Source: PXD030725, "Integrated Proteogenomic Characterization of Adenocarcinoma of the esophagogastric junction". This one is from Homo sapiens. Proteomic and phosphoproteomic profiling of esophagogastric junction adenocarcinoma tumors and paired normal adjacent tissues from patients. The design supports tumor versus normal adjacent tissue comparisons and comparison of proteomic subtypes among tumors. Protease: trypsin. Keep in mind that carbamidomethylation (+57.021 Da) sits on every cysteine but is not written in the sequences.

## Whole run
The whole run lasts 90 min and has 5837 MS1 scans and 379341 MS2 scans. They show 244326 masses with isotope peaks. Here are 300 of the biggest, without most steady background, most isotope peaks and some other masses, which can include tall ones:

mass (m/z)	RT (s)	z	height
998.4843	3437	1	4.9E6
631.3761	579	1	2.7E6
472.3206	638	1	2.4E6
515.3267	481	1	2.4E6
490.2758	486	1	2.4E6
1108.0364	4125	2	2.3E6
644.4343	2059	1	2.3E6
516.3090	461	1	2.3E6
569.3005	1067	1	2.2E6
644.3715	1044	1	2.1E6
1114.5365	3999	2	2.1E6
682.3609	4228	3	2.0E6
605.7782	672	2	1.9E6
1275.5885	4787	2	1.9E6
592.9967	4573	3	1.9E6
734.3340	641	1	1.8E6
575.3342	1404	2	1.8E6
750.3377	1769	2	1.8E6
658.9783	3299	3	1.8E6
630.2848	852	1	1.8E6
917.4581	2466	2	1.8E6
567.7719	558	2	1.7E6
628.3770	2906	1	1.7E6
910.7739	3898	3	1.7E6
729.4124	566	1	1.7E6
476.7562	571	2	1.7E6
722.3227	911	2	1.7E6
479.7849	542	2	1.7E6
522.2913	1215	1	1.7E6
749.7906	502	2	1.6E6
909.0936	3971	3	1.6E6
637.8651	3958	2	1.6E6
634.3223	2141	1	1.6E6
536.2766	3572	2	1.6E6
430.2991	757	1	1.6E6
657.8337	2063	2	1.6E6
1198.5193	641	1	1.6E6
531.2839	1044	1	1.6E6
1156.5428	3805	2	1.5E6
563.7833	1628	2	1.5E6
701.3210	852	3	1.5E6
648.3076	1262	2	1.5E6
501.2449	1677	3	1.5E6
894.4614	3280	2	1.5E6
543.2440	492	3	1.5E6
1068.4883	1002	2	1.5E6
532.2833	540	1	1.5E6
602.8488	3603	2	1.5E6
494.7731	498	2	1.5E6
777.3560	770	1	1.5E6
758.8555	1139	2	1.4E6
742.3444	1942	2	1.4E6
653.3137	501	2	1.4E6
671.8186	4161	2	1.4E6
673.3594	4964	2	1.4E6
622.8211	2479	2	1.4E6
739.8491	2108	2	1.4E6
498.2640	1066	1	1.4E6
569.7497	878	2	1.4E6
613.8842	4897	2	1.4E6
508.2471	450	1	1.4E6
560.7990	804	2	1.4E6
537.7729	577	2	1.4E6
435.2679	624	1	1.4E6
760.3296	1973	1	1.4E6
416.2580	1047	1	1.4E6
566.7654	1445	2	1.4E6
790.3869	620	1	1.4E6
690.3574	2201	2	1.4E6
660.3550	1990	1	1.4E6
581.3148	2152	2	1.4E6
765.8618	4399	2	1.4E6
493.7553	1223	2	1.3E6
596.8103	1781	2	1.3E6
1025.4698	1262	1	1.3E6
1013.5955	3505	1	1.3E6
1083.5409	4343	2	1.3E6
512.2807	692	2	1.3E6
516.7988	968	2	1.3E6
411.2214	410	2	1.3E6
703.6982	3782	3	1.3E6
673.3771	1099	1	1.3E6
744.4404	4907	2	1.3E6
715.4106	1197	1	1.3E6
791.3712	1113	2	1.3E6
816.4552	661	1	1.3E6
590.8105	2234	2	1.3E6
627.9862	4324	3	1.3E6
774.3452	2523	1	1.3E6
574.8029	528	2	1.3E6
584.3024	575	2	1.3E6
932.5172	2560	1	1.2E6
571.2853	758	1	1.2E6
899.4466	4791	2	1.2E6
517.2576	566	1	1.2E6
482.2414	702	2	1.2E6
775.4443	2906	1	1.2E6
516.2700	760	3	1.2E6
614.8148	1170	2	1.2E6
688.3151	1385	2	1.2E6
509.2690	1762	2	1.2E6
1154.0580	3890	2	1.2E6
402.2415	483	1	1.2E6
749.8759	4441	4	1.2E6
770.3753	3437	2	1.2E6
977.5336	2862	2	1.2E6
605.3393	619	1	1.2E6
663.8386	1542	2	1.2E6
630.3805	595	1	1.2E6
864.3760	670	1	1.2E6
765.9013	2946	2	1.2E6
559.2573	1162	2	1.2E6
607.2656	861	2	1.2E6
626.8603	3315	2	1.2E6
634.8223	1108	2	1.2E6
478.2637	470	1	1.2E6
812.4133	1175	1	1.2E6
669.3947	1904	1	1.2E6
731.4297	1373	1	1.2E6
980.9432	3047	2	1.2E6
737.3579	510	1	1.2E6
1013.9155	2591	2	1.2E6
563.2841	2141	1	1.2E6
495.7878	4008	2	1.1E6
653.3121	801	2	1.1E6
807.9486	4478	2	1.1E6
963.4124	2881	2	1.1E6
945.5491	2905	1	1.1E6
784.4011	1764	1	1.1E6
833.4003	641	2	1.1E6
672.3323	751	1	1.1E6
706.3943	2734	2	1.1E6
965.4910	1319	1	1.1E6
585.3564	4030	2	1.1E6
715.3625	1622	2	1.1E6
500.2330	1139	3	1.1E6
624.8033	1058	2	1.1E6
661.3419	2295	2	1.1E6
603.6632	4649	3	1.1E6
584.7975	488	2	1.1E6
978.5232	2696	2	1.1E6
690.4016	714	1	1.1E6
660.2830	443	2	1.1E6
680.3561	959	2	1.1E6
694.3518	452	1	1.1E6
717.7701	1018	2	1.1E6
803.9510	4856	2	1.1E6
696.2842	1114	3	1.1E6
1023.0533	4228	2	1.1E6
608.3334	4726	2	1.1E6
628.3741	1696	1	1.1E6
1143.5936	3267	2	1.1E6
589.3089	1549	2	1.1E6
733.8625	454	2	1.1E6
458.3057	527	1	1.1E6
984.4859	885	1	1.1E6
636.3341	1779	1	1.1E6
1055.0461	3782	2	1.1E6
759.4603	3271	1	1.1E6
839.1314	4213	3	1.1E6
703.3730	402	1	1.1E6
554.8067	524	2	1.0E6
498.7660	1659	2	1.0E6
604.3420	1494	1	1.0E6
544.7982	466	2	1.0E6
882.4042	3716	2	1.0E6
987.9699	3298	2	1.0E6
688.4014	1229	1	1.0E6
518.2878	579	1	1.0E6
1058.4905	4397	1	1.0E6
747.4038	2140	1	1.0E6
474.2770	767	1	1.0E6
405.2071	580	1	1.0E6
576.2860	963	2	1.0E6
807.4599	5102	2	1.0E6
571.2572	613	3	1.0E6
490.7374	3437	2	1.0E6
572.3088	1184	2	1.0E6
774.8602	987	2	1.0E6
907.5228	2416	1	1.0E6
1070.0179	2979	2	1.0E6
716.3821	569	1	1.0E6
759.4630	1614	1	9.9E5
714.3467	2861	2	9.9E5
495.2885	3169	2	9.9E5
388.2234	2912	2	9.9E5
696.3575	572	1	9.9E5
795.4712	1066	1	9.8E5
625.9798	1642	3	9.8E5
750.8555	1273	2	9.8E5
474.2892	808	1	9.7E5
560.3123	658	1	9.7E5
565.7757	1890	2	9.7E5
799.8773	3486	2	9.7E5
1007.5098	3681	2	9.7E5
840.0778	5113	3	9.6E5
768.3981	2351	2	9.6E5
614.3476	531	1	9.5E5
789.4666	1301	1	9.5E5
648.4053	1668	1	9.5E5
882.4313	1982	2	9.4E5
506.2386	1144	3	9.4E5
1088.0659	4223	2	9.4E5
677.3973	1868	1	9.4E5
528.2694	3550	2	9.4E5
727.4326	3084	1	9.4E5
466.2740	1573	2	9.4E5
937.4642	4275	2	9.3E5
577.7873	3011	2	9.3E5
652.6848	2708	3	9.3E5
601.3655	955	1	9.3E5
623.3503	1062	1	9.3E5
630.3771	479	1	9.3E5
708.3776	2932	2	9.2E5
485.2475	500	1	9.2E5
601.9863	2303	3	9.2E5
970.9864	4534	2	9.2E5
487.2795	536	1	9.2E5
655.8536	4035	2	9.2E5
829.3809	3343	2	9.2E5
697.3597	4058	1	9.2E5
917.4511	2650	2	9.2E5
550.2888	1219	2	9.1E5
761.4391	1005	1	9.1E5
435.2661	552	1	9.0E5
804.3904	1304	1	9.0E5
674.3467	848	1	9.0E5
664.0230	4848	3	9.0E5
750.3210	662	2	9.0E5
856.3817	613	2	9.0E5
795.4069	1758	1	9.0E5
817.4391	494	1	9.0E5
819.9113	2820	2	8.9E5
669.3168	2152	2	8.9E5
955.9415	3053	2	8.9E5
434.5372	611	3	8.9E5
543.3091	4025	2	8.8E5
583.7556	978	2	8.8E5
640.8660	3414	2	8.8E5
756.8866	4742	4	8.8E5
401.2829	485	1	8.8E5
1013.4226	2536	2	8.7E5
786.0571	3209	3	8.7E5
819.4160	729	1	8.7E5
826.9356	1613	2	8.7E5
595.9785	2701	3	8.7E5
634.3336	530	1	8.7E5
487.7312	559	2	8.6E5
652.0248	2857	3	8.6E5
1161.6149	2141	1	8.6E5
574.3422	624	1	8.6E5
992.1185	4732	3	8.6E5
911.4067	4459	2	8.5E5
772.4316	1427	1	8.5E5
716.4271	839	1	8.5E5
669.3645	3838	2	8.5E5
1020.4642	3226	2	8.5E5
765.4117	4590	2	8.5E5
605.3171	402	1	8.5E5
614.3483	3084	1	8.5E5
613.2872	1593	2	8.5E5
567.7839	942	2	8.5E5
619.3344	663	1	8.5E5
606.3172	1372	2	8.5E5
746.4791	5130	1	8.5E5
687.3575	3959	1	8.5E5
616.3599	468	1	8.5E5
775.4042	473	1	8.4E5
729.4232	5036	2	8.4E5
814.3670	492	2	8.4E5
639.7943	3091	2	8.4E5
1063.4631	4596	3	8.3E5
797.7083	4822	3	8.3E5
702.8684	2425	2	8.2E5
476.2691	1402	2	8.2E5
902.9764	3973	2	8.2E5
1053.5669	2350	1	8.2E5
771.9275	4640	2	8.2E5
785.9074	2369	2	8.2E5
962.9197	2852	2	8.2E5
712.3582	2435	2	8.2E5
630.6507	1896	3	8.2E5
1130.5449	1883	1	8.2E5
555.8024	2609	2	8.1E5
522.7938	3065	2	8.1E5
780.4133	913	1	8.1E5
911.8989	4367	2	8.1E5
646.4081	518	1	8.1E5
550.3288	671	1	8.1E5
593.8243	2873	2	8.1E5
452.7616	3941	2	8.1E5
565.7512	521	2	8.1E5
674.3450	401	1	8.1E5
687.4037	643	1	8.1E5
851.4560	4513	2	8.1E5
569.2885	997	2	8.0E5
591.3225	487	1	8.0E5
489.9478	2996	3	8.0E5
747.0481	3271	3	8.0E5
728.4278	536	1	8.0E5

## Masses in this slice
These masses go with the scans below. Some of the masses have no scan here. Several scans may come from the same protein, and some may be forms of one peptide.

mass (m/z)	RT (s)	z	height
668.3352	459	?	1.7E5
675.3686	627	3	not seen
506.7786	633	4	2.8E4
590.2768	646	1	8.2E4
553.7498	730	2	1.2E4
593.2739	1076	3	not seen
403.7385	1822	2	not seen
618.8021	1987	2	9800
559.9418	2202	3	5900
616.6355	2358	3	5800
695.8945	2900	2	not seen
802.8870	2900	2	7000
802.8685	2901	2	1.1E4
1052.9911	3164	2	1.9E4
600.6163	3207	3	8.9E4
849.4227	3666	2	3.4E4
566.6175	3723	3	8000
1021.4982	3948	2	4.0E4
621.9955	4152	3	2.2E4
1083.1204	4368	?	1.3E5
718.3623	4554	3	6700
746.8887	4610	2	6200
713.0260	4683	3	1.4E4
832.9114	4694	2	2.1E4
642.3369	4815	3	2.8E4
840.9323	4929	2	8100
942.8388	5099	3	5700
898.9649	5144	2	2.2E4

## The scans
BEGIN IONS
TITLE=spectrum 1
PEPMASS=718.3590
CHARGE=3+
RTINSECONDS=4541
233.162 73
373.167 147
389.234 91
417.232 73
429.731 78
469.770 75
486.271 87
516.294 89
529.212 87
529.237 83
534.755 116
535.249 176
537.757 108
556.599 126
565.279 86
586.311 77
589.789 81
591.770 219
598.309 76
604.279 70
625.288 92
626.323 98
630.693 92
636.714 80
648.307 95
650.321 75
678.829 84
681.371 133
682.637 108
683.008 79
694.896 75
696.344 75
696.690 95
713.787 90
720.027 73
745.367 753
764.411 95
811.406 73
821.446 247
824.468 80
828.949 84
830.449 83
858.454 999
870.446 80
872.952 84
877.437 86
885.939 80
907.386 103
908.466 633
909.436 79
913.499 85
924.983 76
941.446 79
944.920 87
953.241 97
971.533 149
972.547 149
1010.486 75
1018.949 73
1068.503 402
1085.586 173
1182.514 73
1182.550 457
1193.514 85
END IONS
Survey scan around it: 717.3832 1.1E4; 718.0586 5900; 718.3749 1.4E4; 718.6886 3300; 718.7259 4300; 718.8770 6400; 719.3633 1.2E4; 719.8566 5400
Leading candidate: M[Oxidation]IHSLFLINCSGDIFLEK
Probability: 99%
Source protein: AP-3 complex subunit mu-1 (AP3M1, Q9Y2T2)
Annotation: b7 = 858.454, b6 = 745.367, y8 = 908.466, y10 = 1182.550, y9 = 1068.503, y7 = 821.446, y10²⁺ = 591.770, b9 = 1085.586, b8 = 971.533, b6-CH4SO = 681.371, y9²⁺ = 534.755, y11²⁺ = 648.307, y6 = 764.411, y3 = 389.234, b8²⁺ = 486.271, b7²⁺ = 429.731, b5 = 598.309, y12-NH3²⁺ = 696.344

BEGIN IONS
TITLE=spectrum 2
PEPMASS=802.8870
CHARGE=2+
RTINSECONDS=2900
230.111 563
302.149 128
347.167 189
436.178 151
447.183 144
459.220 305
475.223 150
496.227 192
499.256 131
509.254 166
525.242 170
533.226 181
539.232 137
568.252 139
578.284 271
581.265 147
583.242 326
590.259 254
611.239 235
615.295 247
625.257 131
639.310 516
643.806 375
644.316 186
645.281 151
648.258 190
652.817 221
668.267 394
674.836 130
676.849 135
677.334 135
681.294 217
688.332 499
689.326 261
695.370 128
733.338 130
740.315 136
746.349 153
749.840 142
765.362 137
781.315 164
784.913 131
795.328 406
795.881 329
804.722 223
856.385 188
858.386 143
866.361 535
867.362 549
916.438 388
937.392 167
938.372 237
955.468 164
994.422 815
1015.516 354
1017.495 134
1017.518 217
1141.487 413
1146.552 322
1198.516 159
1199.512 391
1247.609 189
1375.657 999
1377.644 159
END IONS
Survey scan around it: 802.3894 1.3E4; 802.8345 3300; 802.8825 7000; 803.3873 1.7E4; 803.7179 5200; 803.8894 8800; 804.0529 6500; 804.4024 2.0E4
Leading candidate: NFRPQCLVMTGAPN
Probability: 85%
Source protein: Solute carrier family 12 member 2 (SLC12A2, P55011)
Annotation: b12 = 1375.657, y2 = 230.111, b12²⁺ = 688.332, b7 = 916.438, b11-H2O²⁺ = 643.806, b8 = 1015.516, b9 = 1146.552, y5 = 459.220, y7 = 689.326, y6 = 590.259, b10-H2O²⁺ = 615.295, b11²⁺ = 652.817, b10 = 1247.609, b8-H2O²⁺ = 499.256

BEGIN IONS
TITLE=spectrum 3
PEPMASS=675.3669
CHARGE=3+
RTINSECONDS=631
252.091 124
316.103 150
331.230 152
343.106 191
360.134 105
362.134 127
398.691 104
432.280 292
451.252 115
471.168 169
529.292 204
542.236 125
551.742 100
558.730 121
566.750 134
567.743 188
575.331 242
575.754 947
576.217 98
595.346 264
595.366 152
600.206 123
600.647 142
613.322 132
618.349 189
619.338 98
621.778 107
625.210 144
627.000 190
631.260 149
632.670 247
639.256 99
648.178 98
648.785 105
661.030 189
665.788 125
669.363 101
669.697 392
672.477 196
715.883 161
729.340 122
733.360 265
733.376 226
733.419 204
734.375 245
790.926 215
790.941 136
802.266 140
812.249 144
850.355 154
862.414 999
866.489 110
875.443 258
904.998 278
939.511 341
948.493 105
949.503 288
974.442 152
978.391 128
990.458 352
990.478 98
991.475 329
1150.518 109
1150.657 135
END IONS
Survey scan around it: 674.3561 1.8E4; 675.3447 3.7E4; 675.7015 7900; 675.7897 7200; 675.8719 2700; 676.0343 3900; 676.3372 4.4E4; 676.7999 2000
Leading candidate: KSDLDTSKPLSEKPITHK
Probability: 90%
Source protein: Solute carrier family 12 member 2 (SLC12A2, P55011)
Annotation: precursor-NH3³⁺ = 669.697, y8 = 939.511, y16²⁺ = 904.998, b8 = 875.443, y17³⁺ = 632.670, y10²⁺ = 575.331, y13²⁺ = 733.419, y5 = 595.366, y14²⁺ = 790.941, b5-NH3 = 542.236, b7-H2O = 729.340, y17²⁺ = 948.493, precursor-H2O³⁺ = 669.363

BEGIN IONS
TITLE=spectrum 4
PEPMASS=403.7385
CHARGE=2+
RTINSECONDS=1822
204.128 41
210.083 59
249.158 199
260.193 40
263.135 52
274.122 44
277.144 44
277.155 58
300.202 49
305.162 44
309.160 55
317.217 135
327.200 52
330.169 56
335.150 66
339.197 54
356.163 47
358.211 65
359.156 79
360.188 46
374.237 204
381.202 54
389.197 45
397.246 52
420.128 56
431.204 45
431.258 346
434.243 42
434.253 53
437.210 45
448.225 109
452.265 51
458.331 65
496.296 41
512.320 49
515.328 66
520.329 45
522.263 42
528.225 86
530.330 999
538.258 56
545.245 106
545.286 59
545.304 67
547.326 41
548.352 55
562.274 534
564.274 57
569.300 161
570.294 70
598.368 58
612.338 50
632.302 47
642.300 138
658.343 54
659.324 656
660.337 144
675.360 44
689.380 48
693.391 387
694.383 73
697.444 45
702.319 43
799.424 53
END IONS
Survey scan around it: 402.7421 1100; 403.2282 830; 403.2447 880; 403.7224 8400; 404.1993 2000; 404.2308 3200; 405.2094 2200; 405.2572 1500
Leading candidate: LYVGGLGK
Probability: 99%
Source protein: Soluble calcium-activated nucleotidase 1 (CANT1, Q8WVQ1)
Annotation: y6 = 530.330, y7 = 693.391, y5 = 431.258, y4 = 374.237, a2 = 249.158, y3 = 317.217, b3-H2O = 358.211, b2 = 277.155, internal VGGL = 327.200

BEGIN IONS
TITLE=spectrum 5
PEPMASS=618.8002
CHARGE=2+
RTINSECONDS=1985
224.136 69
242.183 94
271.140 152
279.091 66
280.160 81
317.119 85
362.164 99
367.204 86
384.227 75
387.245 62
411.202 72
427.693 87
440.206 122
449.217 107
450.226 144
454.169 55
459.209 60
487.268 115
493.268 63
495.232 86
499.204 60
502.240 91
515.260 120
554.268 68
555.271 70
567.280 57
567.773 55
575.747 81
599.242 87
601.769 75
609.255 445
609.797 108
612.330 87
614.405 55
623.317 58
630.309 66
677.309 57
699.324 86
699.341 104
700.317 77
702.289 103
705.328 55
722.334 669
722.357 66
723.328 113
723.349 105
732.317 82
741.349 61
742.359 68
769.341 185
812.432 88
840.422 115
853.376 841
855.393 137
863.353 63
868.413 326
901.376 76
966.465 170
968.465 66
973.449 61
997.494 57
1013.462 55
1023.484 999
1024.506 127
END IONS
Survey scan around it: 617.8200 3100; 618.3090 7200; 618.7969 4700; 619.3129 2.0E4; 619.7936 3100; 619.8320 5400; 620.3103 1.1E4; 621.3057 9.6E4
Leading candidate: NVGLMICGHVH
Probability: 99%
Source protein: Solute carrier family 12 member 2 (SLC12A2, P55011)
Annotation: y9 = 1023.484, y7 = 853.376, y6 = 722.334, y5 = 609.255, y8 = 966.465, b3 = 271.140, b5 = 515.260, a5 = 487.268, precursor-H2O²⁺ = 609.797, y4 = 449.217, b4-NH3 = 367.204, b4 = 384.227

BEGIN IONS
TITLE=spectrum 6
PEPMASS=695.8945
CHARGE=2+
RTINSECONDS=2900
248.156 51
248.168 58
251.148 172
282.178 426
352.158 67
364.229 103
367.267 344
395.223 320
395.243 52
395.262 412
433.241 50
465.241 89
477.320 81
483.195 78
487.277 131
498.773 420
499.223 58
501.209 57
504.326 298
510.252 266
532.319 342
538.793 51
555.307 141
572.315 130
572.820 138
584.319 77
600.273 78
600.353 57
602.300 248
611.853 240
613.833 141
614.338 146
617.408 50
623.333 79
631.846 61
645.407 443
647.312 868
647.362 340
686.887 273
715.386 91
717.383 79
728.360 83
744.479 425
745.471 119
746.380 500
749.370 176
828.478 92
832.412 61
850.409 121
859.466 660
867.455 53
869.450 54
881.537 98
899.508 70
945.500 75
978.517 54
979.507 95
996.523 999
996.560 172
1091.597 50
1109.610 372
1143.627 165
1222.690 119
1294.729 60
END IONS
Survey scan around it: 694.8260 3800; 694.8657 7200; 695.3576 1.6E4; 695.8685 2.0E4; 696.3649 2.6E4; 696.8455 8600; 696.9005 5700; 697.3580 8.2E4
Leading candidate: PALLHLVHDFTK
Probability: 99%
Source protein: Solute carrier family 12 member 2 (SLC12A2, P55011)
Annotation: y8 = 996.523, y5 = 647.312, y7 = 859.466, y6 = 746.380, b6 = 645.407, b3 = 282.178, b7 = 744.479, y8²⁺ = 498.773, b4 = 395.262, y9 = 1109.610, a4 = 367.267, b5 = 532.319, y11²⁺ = 647.362, y3 = 395.223, a5 = 504.326, precursor-H2O²⁺ = 686.887, y4 = 510.252, y10²⁺ = 611.853, internal LH = 251.148, b9 = 996.560, b10 = 1143.627, b11-H2O²⁺ 13C = 614.338, y9²⁺ = 555.307, b11-H2O²⁺ = 613.833, b10²⁺ 13C = 572.820, internal HLVH = 487.277, b10²⁺ = 572.315, y10 = 1222.690, b8 = 881.537, y8-NH3 = 979.507, internal LVHD = 465.241, y6-H2O = 728.360, internal LLHL = 477.320, internal VHD = 352.158, internal HDFT = 501.209, y8-H2O = 978.517, y2 = 248.156, a6 = 617.408, y9-H2O = 1091.597

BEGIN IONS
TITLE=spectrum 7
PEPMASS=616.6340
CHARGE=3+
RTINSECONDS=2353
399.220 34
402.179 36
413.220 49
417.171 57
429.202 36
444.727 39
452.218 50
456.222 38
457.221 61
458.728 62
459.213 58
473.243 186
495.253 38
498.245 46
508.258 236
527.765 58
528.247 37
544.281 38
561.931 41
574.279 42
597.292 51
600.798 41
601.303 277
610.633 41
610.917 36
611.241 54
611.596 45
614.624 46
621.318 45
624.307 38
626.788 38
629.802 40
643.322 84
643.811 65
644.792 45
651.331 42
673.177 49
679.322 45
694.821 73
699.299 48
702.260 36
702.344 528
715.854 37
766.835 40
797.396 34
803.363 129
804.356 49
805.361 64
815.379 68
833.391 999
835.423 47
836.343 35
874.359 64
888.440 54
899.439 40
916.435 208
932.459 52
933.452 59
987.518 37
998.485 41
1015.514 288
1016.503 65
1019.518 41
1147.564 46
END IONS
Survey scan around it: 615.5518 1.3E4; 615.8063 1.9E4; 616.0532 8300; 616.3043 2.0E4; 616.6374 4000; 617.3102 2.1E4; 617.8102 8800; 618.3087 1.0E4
Relative to scan 2, this peptide measures about 243.12 Da heavier. Shared peaks include scan 2's b7 and b8. Shifted by that mass: that scan's y2 to 473.243 (y4 here), y5 to 702.344 (y7 here), y6 to 833.391 (y8 here), y7 to 932.459 (y9 here).
Leading candidate: NFRPQCLVMTGAPNSR
Probability: 99%
Source protein: Solute carrier family 12 member 2 (SLC12A2, P55011)
Annotation: y8 = 833.391, y7 = 702.344, b8 = 1015.514, y6 = 601.303, b8²⁺ = 508.258, b7 = 916.435, y4 = 473.243, b6 = 803.363, b5 = 643.322, y8-H2O = 815.379, b11-H2O²⁺ = 643.811, b7²⁺ = 458.728, y9 = 932.459, b4-NH3 = 498.245, b12-H2O²⁺ = 679.322, precursor-H2O³⁺ = 610.633, b8-NH3 = 998.485, y4-NH3 = 456.222, y5 = 544.281, b10²⁺ = 624.307, y13²⁺ = 715.854, a8 = 987.518, b6²⁺ = 402.179

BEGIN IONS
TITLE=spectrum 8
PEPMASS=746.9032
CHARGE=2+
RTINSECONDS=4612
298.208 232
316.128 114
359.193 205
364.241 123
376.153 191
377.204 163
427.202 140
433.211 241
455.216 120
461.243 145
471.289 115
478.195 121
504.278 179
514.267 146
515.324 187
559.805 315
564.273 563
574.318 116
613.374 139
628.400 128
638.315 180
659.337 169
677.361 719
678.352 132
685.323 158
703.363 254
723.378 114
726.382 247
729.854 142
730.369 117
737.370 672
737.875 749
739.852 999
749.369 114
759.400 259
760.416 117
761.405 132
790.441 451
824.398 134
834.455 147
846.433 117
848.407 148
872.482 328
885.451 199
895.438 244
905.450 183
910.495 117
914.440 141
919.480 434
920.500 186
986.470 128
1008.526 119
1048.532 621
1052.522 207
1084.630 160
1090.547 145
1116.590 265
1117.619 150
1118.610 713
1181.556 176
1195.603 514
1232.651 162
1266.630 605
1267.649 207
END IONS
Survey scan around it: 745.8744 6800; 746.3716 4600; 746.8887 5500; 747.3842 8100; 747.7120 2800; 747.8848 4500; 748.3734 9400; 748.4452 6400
Leading candidate: IIAFEEIIEPYR
Probability: 99%
Source protein: Solute carrier family 12 member 2 (SLC12A2, P55011)
Annotation: y5 = 677.361, y8 = 1048.532, y10 = 1266.630, y4 = 564.273, y9 = 1195.603, y6 = 790.441, y7 = 919.480, b6 = 703.363, b3 = 298.208, y5-H2O = 659.337, b5 = 574.318

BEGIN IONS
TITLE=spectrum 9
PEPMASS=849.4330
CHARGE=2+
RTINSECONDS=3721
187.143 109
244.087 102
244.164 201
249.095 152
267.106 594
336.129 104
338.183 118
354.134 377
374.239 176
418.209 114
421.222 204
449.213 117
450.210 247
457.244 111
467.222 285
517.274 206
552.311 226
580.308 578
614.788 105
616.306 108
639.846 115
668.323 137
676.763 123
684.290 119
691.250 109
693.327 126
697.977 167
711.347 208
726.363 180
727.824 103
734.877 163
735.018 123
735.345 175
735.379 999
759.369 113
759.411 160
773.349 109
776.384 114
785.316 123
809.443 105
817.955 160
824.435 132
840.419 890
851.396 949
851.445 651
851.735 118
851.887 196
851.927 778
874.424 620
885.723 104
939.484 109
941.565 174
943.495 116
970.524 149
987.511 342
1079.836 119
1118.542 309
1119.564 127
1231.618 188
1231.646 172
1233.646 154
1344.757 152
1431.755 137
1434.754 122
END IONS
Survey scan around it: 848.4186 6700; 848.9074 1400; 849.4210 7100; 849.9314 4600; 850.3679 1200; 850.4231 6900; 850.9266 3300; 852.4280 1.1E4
Leading candidate: EHSILMIDEINDIR
Probability: 99%
Source protein: Solute carrier family 12 member 2 (SLC12A2, P55011)
Annotation: precursor-H2O²⁺ = 840.419, y7 = 874.424, b2 = 267.106, b5 = 580.308, b3 = 354.134, y8 = 987.511, y9 = 1118.542, b4 = 467.222, a5 = 552.311, b6 = 711.347, y4 = 517.274, y10 = 1231.646, y6 = 759.411, b2-H2O = 249.095, y12 = 1431.755, b7 = 824.435, b6-H2O = 693.327, internal HSI = 338.183, b4-H2O = 449.213, y13-NH3²⁺ = 776.384, b3-H2O = 336.129

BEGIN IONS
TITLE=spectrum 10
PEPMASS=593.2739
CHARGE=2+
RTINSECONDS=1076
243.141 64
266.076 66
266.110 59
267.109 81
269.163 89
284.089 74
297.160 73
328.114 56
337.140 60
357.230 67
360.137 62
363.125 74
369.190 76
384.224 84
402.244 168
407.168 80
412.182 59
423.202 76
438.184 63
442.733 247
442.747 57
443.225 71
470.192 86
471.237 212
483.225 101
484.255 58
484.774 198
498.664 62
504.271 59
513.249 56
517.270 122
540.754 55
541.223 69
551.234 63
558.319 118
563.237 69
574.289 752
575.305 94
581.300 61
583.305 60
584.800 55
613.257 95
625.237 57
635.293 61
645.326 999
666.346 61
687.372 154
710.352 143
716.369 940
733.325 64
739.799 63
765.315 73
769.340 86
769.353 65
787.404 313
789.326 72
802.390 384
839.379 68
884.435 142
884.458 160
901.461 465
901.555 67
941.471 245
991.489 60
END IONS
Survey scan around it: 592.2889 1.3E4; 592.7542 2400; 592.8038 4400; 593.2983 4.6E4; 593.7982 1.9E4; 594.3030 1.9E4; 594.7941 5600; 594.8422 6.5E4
Leading candidate: DEGPAAAGDGLGR
Probability: 99%
Source protein: Solute carrier family 12 member 2 (SLC12A2, P55011)
Annotation: y7 = 645.326, y8 = 716.369, y6 = 574.289, y9 = 787.404, y10²⁺ = 442.733, y11 = 941.471, y11²⁺ = 471.237, y4 = 402.244, y10 = 884.458, y5 = 517.270, b5 = 470.192, b3-H2O = 284.089, b6 = 541.223

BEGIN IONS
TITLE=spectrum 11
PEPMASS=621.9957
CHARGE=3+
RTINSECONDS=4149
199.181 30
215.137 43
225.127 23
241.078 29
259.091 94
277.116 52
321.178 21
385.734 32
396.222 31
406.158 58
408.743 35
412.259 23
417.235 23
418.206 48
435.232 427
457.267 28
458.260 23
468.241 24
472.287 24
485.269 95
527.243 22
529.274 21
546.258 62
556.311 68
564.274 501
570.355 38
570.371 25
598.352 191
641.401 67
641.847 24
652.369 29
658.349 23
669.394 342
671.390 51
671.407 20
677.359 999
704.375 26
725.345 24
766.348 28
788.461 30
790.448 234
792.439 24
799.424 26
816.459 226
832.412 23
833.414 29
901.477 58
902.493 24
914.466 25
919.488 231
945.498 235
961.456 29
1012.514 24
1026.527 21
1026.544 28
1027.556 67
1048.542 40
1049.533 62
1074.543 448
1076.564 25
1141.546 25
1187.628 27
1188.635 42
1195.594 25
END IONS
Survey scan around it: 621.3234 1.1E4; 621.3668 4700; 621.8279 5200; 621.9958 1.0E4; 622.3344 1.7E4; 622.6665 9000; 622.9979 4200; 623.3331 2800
Relative to scan 8, the neutral mass is about 371.17 Da heavier. Shared peaks include scan 8's y4, y5, y6, y7, y8 and y9. Shifted by that mass: that scan's b3 to 669.394 (b6 here), b5 to 945.498 (b8 here), b6 to 1074.543 (b9 here).
Leading candidate: KENIIAFEEIIEPYR
Probability: 99%
Source protein: Solute carrier family 12 member 2 (SLC12A2, P55011)
Annotation: y5 = 677.359, y4 = 564.274, b9 = 1074.543, y3 = 435.232, b6 = 669.394, b8 = 945.498, y6 = 790.448, y7 = 919.488, b7 = 816.459, b5 = 598.352, b4 = 485.269, internal EE = 259.091, a6 = 641.401, y4-H2O = 546.258, y7-H2O = 901.477, internal FEE = 406.158, internal FE = 277.116, y3-NH3 = 418.206, y8 = 1048.542, a5 = 570.355, a7 = 788.461, b6-NH3 = 652.369, b10 = 1187.628, b7-NH3 = 799.424, y9 = 1195.594, b4-NH3 = 468.241, b11-H2O²⁺ = 641.847

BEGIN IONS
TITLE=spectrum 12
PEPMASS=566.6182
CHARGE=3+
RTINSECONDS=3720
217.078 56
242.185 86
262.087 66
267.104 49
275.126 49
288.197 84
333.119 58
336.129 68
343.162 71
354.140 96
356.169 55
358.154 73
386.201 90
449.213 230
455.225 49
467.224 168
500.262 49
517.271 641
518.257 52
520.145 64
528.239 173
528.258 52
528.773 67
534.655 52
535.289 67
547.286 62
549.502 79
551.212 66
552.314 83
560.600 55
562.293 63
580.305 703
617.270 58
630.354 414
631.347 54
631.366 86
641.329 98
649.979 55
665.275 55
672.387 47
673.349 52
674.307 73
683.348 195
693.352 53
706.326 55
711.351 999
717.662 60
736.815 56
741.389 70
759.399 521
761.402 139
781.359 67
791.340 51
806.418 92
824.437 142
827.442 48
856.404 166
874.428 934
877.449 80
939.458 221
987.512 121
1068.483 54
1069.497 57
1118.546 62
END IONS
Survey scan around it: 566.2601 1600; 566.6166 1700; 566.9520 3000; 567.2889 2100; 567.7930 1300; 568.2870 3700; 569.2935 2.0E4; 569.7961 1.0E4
Same neutral mass as scan 9, at another charge and at about the same time. Recurring here: that scan's b5, b6, b7, y4, y6, y7, y8 and y9.
Leading candidate: EHSILMIDEINDIR
Probability: 99%
Source protein: Solute carrier family 12 member 2 (SLC12A2, P55011)
Annotation: b6 = 711.351, y7 = 874.428, b5 = 580.305, y4 = 517.271, y6 = 759.399, y5 = 630.354, b4-H2O = 449.213, b8 = 939.458, a6 = 683.348, b4 = 467.224, y7-H2O = 856.404, b7 = 824.437, y8 = 987.512, b3 = 354.140, b7-H2O = 806.418, y3-NH3 = 386.201, a5 = 552.314, internal IND = 343.162, y6-H2O = 741.389, b3-H2O = 336.129, b5-H2O = 562.293, y9 = 1118.546, b9 = 1068.483, b2 = 267.104

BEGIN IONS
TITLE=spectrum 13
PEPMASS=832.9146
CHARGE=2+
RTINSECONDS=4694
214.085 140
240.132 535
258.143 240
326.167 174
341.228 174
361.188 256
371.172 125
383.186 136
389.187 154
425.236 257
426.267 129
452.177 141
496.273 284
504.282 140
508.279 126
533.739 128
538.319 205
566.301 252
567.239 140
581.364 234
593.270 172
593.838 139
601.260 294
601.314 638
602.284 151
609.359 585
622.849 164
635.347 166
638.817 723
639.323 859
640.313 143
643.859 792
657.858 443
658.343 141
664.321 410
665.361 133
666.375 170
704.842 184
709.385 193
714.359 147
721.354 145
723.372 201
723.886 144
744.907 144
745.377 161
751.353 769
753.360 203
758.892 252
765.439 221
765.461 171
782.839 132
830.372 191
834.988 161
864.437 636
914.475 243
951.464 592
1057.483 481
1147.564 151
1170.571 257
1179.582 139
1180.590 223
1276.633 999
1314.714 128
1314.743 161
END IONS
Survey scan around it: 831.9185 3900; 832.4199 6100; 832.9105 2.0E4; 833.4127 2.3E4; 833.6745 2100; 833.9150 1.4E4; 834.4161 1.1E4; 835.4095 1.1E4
Leading candidate: LSGMPDLSLSFMNPR
Probability: 99%
Source protein: AP-3 complex subunit mu-1 (AP3M1, Q9Y2T2)
Annotation: y11 = 1276.633, y11²⁺ 13C = 639.323, y6 = 751.353, y11²⁺ = 638.817, y7 = 864.437, y8 = 951.464, b3-H2O = 240.132, y5 = 664.321, b6 = 601.260, a4 = 361.188, b9 = 914.475, b3 = 258.143, b4 = 389.187, b7 = 714.359, y10 = 1179.582, b4-H2O = 371.172

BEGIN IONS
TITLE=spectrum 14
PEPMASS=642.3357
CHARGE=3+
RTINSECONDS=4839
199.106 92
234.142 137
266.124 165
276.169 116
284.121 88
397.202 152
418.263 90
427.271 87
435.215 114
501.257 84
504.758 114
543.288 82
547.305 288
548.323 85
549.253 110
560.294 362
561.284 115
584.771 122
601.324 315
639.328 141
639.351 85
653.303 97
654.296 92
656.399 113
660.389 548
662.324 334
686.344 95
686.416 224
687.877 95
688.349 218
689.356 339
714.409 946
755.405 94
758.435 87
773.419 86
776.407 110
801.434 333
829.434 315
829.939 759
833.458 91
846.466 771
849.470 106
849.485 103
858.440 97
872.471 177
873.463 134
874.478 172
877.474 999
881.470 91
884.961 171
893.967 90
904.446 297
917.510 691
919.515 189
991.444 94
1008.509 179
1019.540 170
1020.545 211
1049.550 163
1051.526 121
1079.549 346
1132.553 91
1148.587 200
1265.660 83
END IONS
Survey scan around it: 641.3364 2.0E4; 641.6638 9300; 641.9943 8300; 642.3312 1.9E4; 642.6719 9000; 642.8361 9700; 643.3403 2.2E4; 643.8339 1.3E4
Leading candidate: KGAVSSALYMAWLEALSK
Probability: 99%
Source protein: Solute carrier family 12 member 2 (SLC12A2, P55011)
Annotation: b9 = 877.474, b8 = 714.409, y7 = 846.466, y8 = 917.510, y6 = 660.389, b11 = 1079.549, y12-H2O²⁺ = 689.356, b7 = 601.324, y7-NH3 = 829.434, y5 = 547.305, a8 = 686.416, b10 = 1008.509, y2 = 234.142, b10²⁺ = 504.758, y4 = 418.263
Looks chimeric with: HQPADLLEFALQHFTR, charge 3, m/z 641.66; its peaks: b2 = 266.124, y4 = 560.294, b6 = 662.324, y5 = 688.349, y6 = 801.434, y7 = 872.471, b8 = 904.446, y8 = 1019.540

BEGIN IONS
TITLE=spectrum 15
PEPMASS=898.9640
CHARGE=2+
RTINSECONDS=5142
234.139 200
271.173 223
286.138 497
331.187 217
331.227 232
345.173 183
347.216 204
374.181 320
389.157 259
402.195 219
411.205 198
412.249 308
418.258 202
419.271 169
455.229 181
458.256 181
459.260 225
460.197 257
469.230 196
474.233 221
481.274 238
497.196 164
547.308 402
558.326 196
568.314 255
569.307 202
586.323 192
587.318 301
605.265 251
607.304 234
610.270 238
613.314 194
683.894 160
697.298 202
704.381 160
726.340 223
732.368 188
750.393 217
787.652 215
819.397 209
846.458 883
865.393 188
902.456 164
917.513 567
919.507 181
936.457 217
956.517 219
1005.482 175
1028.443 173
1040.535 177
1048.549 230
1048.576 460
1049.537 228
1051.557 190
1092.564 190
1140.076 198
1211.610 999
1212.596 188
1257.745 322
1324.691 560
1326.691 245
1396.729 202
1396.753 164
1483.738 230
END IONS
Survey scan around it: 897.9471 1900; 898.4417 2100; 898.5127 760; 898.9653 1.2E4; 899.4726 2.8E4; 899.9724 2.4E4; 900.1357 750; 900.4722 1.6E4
Compared with scan 14, this peptide measures about 128.07 Da lighter. Shared peaks include scan 14's y5, y7 and y8. Shifted by that mass: that scan's b8 to 586.323 (b7 here).
Leading candidate: GAVSSALYMAWLEALSK
Probability: 90%
Source protein: Solute carrier family 12 member 2 (SLC12A2, P55011)
Annotation: y10 = 1211.610, y7 = 846.458, y8 = 917.513, y11 = 1324.691, y5 = 547.308, b7-H2O = 568.314, y9 = 1048.549, y8²⁺ = 459.260, b5 = 402.195, a7 = 558.326, b7 = 586.323, b6-H2O = 455.229

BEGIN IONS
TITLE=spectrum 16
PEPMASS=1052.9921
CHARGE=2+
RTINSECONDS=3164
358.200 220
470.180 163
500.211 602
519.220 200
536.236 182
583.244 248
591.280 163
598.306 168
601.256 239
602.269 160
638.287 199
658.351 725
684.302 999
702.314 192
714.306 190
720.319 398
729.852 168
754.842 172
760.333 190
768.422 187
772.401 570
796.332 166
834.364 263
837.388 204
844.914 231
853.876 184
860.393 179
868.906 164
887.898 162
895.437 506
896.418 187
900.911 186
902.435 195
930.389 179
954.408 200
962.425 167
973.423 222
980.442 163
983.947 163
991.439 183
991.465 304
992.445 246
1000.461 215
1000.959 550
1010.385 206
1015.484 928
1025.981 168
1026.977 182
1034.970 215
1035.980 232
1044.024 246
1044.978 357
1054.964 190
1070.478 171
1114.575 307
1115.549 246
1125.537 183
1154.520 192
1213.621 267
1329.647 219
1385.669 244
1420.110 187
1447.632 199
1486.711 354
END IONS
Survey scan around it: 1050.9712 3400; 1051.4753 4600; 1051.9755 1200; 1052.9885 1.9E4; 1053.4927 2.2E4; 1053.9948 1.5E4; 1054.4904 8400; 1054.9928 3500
Leading candidate: EWTTTTGDVVNENPEWVK
Probability: 99%
Source protein: Soluble calcium-activated nucleotidase 1 (CANT1, Q8WVQ1)
Annotation: y8 = 1015.484, y5 = 658.351, b4-H2O = 500.211, y6 = 772.401, y16²⁺ = 895.437, b6 = 720.319, y13 = 1486.711, y10 = 1213.621, y12 = 1385.669, b5-H2O = 601.256, y15²⁺ = 844.914, b9-H2O = 973.423, b13 = 1447.632, b6-H2O = 702.314, b9 = 991.439, y10-H2O²⁺ = 598.306

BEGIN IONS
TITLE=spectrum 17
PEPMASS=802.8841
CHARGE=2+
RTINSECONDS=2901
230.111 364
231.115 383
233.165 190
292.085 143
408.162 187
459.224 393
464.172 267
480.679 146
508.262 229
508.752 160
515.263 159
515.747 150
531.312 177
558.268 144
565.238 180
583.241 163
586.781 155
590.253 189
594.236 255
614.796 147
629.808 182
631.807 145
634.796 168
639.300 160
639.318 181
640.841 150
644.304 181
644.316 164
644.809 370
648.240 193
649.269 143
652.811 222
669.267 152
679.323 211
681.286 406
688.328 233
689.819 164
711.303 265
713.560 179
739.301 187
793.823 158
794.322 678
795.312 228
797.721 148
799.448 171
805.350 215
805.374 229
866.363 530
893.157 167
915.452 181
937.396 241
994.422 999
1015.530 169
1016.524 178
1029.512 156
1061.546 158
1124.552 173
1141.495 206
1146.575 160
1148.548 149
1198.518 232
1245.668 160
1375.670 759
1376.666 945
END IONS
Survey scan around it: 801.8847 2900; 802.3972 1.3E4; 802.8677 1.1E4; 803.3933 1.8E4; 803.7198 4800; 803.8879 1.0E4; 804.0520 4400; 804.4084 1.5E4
The same neutral mass and time as scan 2, whose b8, b9, b11²⁺, b12, b12²⁺, y2, y5 and y6 are here too. So this is probably the same peptide, although on its own this scan gives no match.
Leading candidate: no peptide assigned

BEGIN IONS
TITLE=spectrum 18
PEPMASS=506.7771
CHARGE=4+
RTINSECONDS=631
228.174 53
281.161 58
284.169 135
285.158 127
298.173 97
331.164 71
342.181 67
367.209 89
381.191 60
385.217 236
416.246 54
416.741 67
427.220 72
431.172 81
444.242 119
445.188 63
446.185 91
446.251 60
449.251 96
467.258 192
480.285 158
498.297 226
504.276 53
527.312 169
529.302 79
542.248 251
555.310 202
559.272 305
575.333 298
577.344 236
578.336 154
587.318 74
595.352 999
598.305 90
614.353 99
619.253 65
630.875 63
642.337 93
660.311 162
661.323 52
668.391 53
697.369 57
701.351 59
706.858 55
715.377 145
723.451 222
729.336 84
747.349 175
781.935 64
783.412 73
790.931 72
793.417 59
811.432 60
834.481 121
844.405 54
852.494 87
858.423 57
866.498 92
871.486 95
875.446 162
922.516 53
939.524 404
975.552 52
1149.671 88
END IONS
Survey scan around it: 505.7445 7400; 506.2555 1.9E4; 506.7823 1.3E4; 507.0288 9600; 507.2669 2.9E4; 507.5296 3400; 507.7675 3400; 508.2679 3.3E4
Same neutral mass as scan 3, at another charge and at about the same time. The peaks in common include scan 3's b8, y5, y8, y10²⁺ and y14²⁺.
Leading candidate: KSDLDTSKPLSEKPITHK
Probability: 99%
Source protein: Solute carrier family 12 member 2 (SLC12A2, P55011)
Annotation: y5 = 595.352, y8 = 939.524, b5 = 559.272, y10²⁺ = 575.333, b5-NH3 = 542.248, y3 = 385.217, y5-H2O = 577.344, y4 = 498.297, y6 = 723.451, internal PLSEK = 555.310, b7 = 747.349, b6 = 660.311, b8 = 875.446, y4-H2O = 480.285, y5-NH3 = 578.336, b13²⁺ = 715.377, y2 = 284.169, y7-H2O = 834.481, b4 = 444.242, internal PLS = 298.173, internal PITH = 449.251, b12-H2O²⁺ = 642.337, y3-H2O = 367.209, y10 = 1149.671, y7 = 852.494, b7-H2O = 729.336, b4-NH3 = 427.220, y14²⁺ = 790.931, b3 = 331.164, y14-H2O²⁺ = 781.935, internal DLDT = 445.188, y11-NH3²⁺ = 630.875, b15-H2O²⁺ = 811.432, b8-NH3 = 858.423, b13-NH3²⁺ = 706.858, a4 = 416.246

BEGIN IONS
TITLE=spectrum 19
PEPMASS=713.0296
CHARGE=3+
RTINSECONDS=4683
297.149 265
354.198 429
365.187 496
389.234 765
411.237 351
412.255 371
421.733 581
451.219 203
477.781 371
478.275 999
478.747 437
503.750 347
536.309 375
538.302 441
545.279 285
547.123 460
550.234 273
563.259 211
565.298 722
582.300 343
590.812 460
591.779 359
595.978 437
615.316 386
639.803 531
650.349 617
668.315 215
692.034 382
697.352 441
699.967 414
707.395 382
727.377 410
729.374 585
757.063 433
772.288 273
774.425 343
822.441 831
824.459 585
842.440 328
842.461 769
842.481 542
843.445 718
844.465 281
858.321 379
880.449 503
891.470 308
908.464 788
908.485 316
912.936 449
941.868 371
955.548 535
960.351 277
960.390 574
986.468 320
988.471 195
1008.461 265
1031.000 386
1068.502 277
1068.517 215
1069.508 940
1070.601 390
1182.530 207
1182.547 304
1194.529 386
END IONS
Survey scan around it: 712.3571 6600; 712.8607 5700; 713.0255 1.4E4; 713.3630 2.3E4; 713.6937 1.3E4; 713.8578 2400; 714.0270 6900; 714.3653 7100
Relative to scan 1, this peptide measures about 15.99 Da lighter. Shared peaks include scan 1's y3, y8, y9, y10 and y10²⁺. Moved by the same mass, divided by the ion's charge: scan 1's b6 to 729.374, b7 to 842.461, b7²⁺ to 421.733, b8 to 955.548, b8²⁺ to 478.275.
Leading candidate: MIHSLFLINCSGDIFLEK
Probability: 90%
Source protein: AP-3 complex subunit mu-1 (AP3M1, Q9Y2T2)
Annotation: b8²⁺ = 478.275, y8 = 908.464, b7 = 842.461, y3 = 389.234, b6 = 729.374, b7-H2O = 824.459, b7²⁺ = 421.733, b8 = 955.548, y11-NH3²⁺ = 639.803, b6²⁺ = 365.187, a3 = 354.198, b10²⁺ = 615.316, y4 = 536.309, y10²⁺ = 591.779, b5 = 582.300, y10 = 1182.547, y9 = 1068.502, b4-H2O = 451.219

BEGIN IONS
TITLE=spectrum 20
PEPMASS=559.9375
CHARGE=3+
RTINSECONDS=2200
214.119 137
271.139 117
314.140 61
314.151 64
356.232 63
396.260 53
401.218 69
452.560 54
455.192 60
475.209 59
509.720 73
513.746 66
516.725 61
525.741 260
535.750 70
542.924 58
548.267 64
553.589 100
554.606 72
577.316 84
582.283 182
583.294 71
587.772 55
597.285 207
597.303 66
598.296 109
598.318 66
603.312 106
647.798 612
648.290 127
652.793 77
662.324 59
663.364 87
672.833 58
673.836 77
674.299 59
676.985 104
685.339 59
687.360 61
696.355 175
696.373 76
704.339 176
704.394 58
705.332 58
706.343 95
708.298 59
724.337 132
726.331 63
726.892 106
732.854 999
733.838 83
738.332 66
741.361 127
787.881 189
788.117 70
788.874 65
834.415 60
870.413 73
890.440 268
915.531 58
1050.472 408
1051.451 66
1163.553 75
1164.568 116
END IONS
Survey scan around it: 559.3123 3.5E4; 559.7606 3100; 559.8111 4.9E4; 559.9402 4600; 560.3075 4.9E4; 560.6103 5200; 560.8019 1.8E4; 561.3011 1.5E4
Compared with scan 5, this peptide measures about 441.20 Da heavier. Shared peaks include scan 5's b3. Moved by the same mass: that scan's y4 to 890.440 (y8 here), y5 to 1050.472 (y9 here), y6 to 1163.553 (y10 here).
Leading candidate: NVGLMICGHVHMGPR
Probability: 99%
Source protein: Solute carrier family 12 member 2 (SLC12A2, P55011)
Annotation: y13²⁺ = 732.854, y11²⁺ = 647.798, y9 = 1050.472, y8 = 890.440, y9²⁺ = 525.741, y5 = 597.285, y10²⁺ = 582.283, y12²⁺ = 704.339, y6 = 696.355, b2 = 214.119, y13-NH3²⁺ = 724.337, b3 = 271.139, y10 = 1163.553, internal VGLM = 401.218

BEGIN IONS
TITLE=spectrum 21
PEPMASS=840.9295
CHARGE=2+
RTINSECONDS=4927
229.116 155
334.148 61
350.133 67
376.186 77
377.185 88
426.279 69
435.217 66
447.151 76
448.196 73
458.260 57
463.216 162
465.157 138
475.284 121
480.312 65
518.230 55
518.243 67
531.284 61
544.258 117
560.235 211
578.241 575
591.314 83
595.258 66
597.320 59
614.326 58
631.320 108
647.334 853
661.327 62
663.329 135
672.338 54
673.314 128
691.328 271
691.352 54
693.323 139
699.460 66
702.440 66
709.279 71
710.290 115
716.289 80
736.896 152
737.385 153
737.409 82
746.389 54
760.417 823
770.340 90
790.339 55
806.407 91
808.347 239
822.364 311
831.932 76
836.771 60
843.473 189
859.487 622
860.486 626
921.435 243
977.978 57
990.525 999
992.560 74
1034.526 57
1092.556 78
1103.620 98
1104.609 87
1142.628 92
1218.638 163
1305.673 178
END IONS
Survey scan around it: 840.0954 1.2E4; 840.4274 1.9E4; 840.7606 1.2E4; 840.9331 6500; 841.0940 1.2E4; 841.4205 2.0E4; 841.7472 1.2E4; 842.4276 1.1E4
Leading candidate: IDFSDIMVLGDINTK
Probability: 99%
Source protein: Solute carrier family 12 member 2 (SLC12A2, P55011)
Annotation: y9 = 990.525, y6 = 647.334, y7 = 760.417, y8 13C = 860.486, y8 = 859.487, b5 = 578.241, b7 = 822.364, b6 = 691.328, b8 = 921.435, b5-H2O = 560.235, y12 = 1305.673, y11 = 1218.638, b4 = 463.216, b2 = 229.116, internal DFSD = 465.157, a6 = 663.329, b6-H2O = 673.314, y4 = 475.284, y10 = 1103.620, b3 = 376.186, precursor-H2O²⁺ = 831.932, internal DFS = 350.133, b9 = 1034.526, y4-NH3 = 458.260

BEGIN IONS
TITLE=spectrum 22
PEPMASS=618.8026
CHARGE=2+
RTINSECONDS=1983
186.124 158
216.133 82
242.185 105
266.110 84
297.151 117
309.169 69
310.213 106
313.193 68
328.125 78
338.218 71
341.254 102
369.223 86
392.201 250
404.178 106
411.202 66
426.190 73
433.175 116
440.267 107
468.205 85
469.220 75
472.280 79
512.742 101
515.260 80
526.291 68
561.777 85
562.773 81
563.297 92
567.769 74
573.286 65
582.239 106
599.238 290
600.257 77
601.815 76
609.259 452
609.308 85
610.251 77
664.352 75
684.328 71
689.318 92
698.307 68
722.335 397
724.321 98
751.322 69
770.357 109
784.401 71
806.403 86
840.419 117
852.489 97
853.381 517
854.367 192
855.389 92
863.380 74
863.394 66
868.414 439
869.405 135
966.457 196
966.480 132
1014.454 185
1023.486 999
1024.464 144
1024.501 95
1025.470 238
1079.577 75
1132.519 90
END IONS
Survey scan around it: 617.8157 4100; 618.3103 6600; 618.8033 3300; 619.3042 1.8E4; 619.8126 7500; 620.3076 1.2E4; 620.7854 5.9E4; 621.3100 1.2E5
The same precursor as scan 5 and at about the same time. The peaks in common include scan 5's b5, y5, y6, y7, y8 and y9.
Leading candidate: NVGLMICGHVH
Probability: 99%
Source protein: Solute carrier family 12 member 2 (SLC12A2, P55011)
Annotation: y9 = 1023.486, y7 = 853.381, y5 = 609.259, y6 = 722.335, y3 = 392.201, y8 = 966.457, a2 = 186.124, b7-H2O = 770.357, y10²⁺ = 561.777, b5 = 515.260

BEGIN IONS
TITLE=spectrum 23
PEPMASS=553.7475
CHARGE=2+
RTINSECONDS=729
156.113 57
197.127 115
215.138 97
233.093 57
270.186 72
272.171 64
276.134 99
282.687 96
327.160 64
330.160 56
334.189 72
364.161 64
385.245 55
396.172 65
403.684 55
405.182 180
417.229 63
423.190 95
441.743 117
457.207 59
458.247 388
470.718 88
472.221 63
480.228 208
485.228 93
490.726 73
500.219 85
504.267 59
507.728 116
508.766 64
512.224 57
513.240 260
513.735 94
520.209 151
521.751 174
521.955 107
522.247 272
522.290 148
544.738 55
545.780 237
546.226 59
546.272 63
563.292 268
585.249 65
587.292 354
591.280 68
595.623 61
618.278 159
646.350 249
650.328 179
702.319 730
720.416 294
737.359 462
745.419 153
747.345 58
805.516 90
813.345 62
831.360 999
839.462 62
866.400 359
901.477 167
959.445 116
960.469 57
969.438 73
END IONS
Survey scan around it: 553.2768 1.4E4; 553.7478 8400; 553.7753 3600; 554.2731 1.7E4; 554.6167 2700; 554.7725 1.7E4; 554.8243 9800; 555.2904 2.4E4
Leading candidate: M[Oxidation]KEDEPWR
Probability: 99%
Source protein: Solute carrier family 12 member 2 (SLC12A2, P55011)
Annotation: y6 = 831.360, y5 = 702.319, y3 = 458.247, y4 = 587.292, y7²⁺ = 480.228, b3 = 405.182, precursor-CH4SO²⁺ = 521.751, b4 = 520.209, y7 = 959.445, b2 = 276.134, b5-CH4SO = 585.249, y6-H2O = 813.345, precursor-H2O²⁺ = 544.738

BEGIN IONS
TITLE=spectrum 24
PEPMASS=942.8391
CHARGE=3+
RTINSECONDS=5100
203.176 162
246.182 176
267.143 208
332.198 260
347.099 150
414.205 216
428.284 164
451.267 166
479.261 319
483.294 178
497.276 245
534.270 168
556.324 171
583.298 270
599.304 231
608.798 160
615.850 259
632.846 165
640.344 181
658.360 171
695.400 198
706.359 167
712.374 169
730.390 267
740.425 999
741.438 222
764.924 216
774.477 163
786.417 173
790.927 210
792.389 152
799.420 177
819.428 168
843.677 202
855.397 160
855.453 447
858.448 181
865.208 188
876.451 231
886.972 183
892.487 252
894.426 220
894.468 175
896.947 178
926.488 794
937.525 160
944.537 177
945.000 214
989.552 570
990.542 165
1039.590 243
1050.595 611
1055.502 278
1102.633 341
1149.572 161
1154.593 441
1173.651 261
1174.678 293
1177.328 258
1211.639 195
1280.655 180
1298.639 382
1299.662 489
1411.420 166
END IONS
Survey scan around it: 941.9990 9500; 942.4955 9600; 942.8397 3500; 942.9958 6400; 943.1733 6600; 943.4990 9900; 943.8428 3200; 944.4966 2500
Leading candidate: AIFFPAATGILAGANISGDLADPQSAIPK
Probability: 99%
Source protein: Solute carrier family 12 member 2 (SLC12A2, P55011)
Annotation: y7 = 740.425, y9 = 926.488, b10 = 989.552, y8 = 855.453, y11 = 1154.593, y13 = 1298.639, b11 = 1102.633, b4 = 479.261, b12 = 1173.651, b3 = 332.198, y10 = 1039.590, b9 = 876.451, y12 = 1211.639, b9-H2O = 858.448, y13-H2O = 1280.655, b8 = 819.428, y14²⁺ = 706.359, a4 = 451.267, y4 = 428.284

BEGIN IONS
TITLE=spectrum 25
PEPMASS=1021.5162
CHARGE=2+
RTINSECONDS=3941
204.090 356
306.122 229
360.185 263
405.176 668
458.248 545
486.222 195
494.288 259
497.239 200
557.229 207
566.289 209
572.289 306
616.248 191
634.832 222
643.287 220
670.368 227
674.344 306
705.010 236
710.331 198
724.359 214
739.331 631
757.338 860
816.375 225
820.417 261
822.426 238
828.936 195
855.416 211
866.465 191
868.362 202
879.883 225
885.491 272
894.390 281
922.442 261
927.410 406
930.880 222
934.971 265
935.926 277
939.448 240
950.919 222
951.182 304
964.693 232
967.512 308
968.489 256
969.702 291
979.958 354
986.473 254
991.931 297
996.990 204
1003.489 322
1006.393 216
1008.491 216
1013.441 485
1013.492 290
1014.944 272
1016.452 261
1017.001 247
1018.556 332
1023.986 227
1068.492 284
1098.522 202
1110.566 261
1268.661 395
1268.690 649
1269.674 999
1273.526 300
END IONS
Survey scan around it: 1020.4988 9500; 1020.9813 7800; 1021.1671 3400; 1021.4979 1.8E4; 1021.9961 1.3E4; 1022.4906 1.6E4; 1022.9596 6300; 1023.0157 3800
Leading candidate: unassigned

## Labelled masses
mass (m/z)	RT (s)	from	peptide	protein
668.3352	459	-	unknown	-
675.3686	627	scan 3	KSDLDTSKPLSEKPITHK	SLC12A2
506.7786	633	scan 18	KSDLDTSKPLSEKPITHK	SLC12A2
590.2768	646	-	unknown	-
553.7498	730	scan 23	M[Oxidation]KEDEPWR	SLC12A2
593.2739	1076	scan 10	DEGPAAAGDGLGR	SLC12A2
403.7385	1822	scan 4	LYVGGLGK	CANT1
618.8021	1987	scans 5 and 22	NVGLMICGHVH	SLC12A2
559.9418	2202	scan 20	NVGLMICGHVHMGPR	SLC12A2
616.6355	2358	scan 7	NFRPQCLVMTGAPNSR	SLC12A2
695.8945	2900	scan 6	PALLHLVHDFTK	SLC12A2
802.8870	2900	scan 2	NFRPQCLVMTGAPN	SLC12A2
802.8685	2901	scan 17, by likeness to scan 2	NFRPQCLVMTGAPN	SLC12A2
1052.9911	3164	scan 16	EWTTTTGDVVNENPEWVK	CANT1
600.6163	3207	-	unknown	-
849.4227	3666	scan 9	EHSILMIDEINDIR	SLC12A2
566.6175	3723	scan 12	EHSILMIDEINDIR	SLC12A2
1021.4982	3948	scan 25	unknown	-
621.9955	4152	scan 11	KENIIAFEEIIEPYR	SLC12A2
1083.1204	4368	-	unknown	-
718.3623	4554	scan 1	M[Oxidation]IHSLFLINCSGDIFLEK	AP3M1
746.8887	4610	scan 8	IIAFEEIIEPYR	SLC12A2
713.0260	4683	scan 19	MIHSLFLINCSGDIFLEK	AP3M1
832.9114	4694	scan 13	LSGMPDLSLSFMNPR	AP3M1
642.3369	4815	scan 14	KGAVSSALYMAWLEALSK	SLC12A2
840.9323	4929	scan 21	IDFSDIMVLGDINTK	SLC12A2
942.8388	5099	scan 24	AIFFPAATGILAGANISGDLADPQSAIPK	SLC12A2
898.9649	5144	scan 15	GAVSSALYMAWLEALSK	SLC12A2

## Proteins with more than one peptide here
- Scans 1, 13 and 19: 2 peptides of AP-3 complex subunit mu-1 (AP3M1, Q9Y2T2). These scans cover residues 1-18 and 212-226 of its 418 residues.
- Scans 2, 3, 5, 6, 7, 8, 9, 10, 11, 12, 14, 15, 18, 20, 21, 22, 23 and 24: 15 peptides of Solute carrier family 12 member 2 (SLC12A2, P55011). These scans cover residues 58-70, 397-410, 492-520, 786-828, 959-976, 1081-1095, 1098-1112, 1126-1133 and 1175-1192 of its 1212 residues.
- Scans 4 and 16: 2 peptides of Soluble calcium-activated nucleotidase 1 (CANT1, Q8WVQ1). These scans cover residues 224-249 of its 401 residues.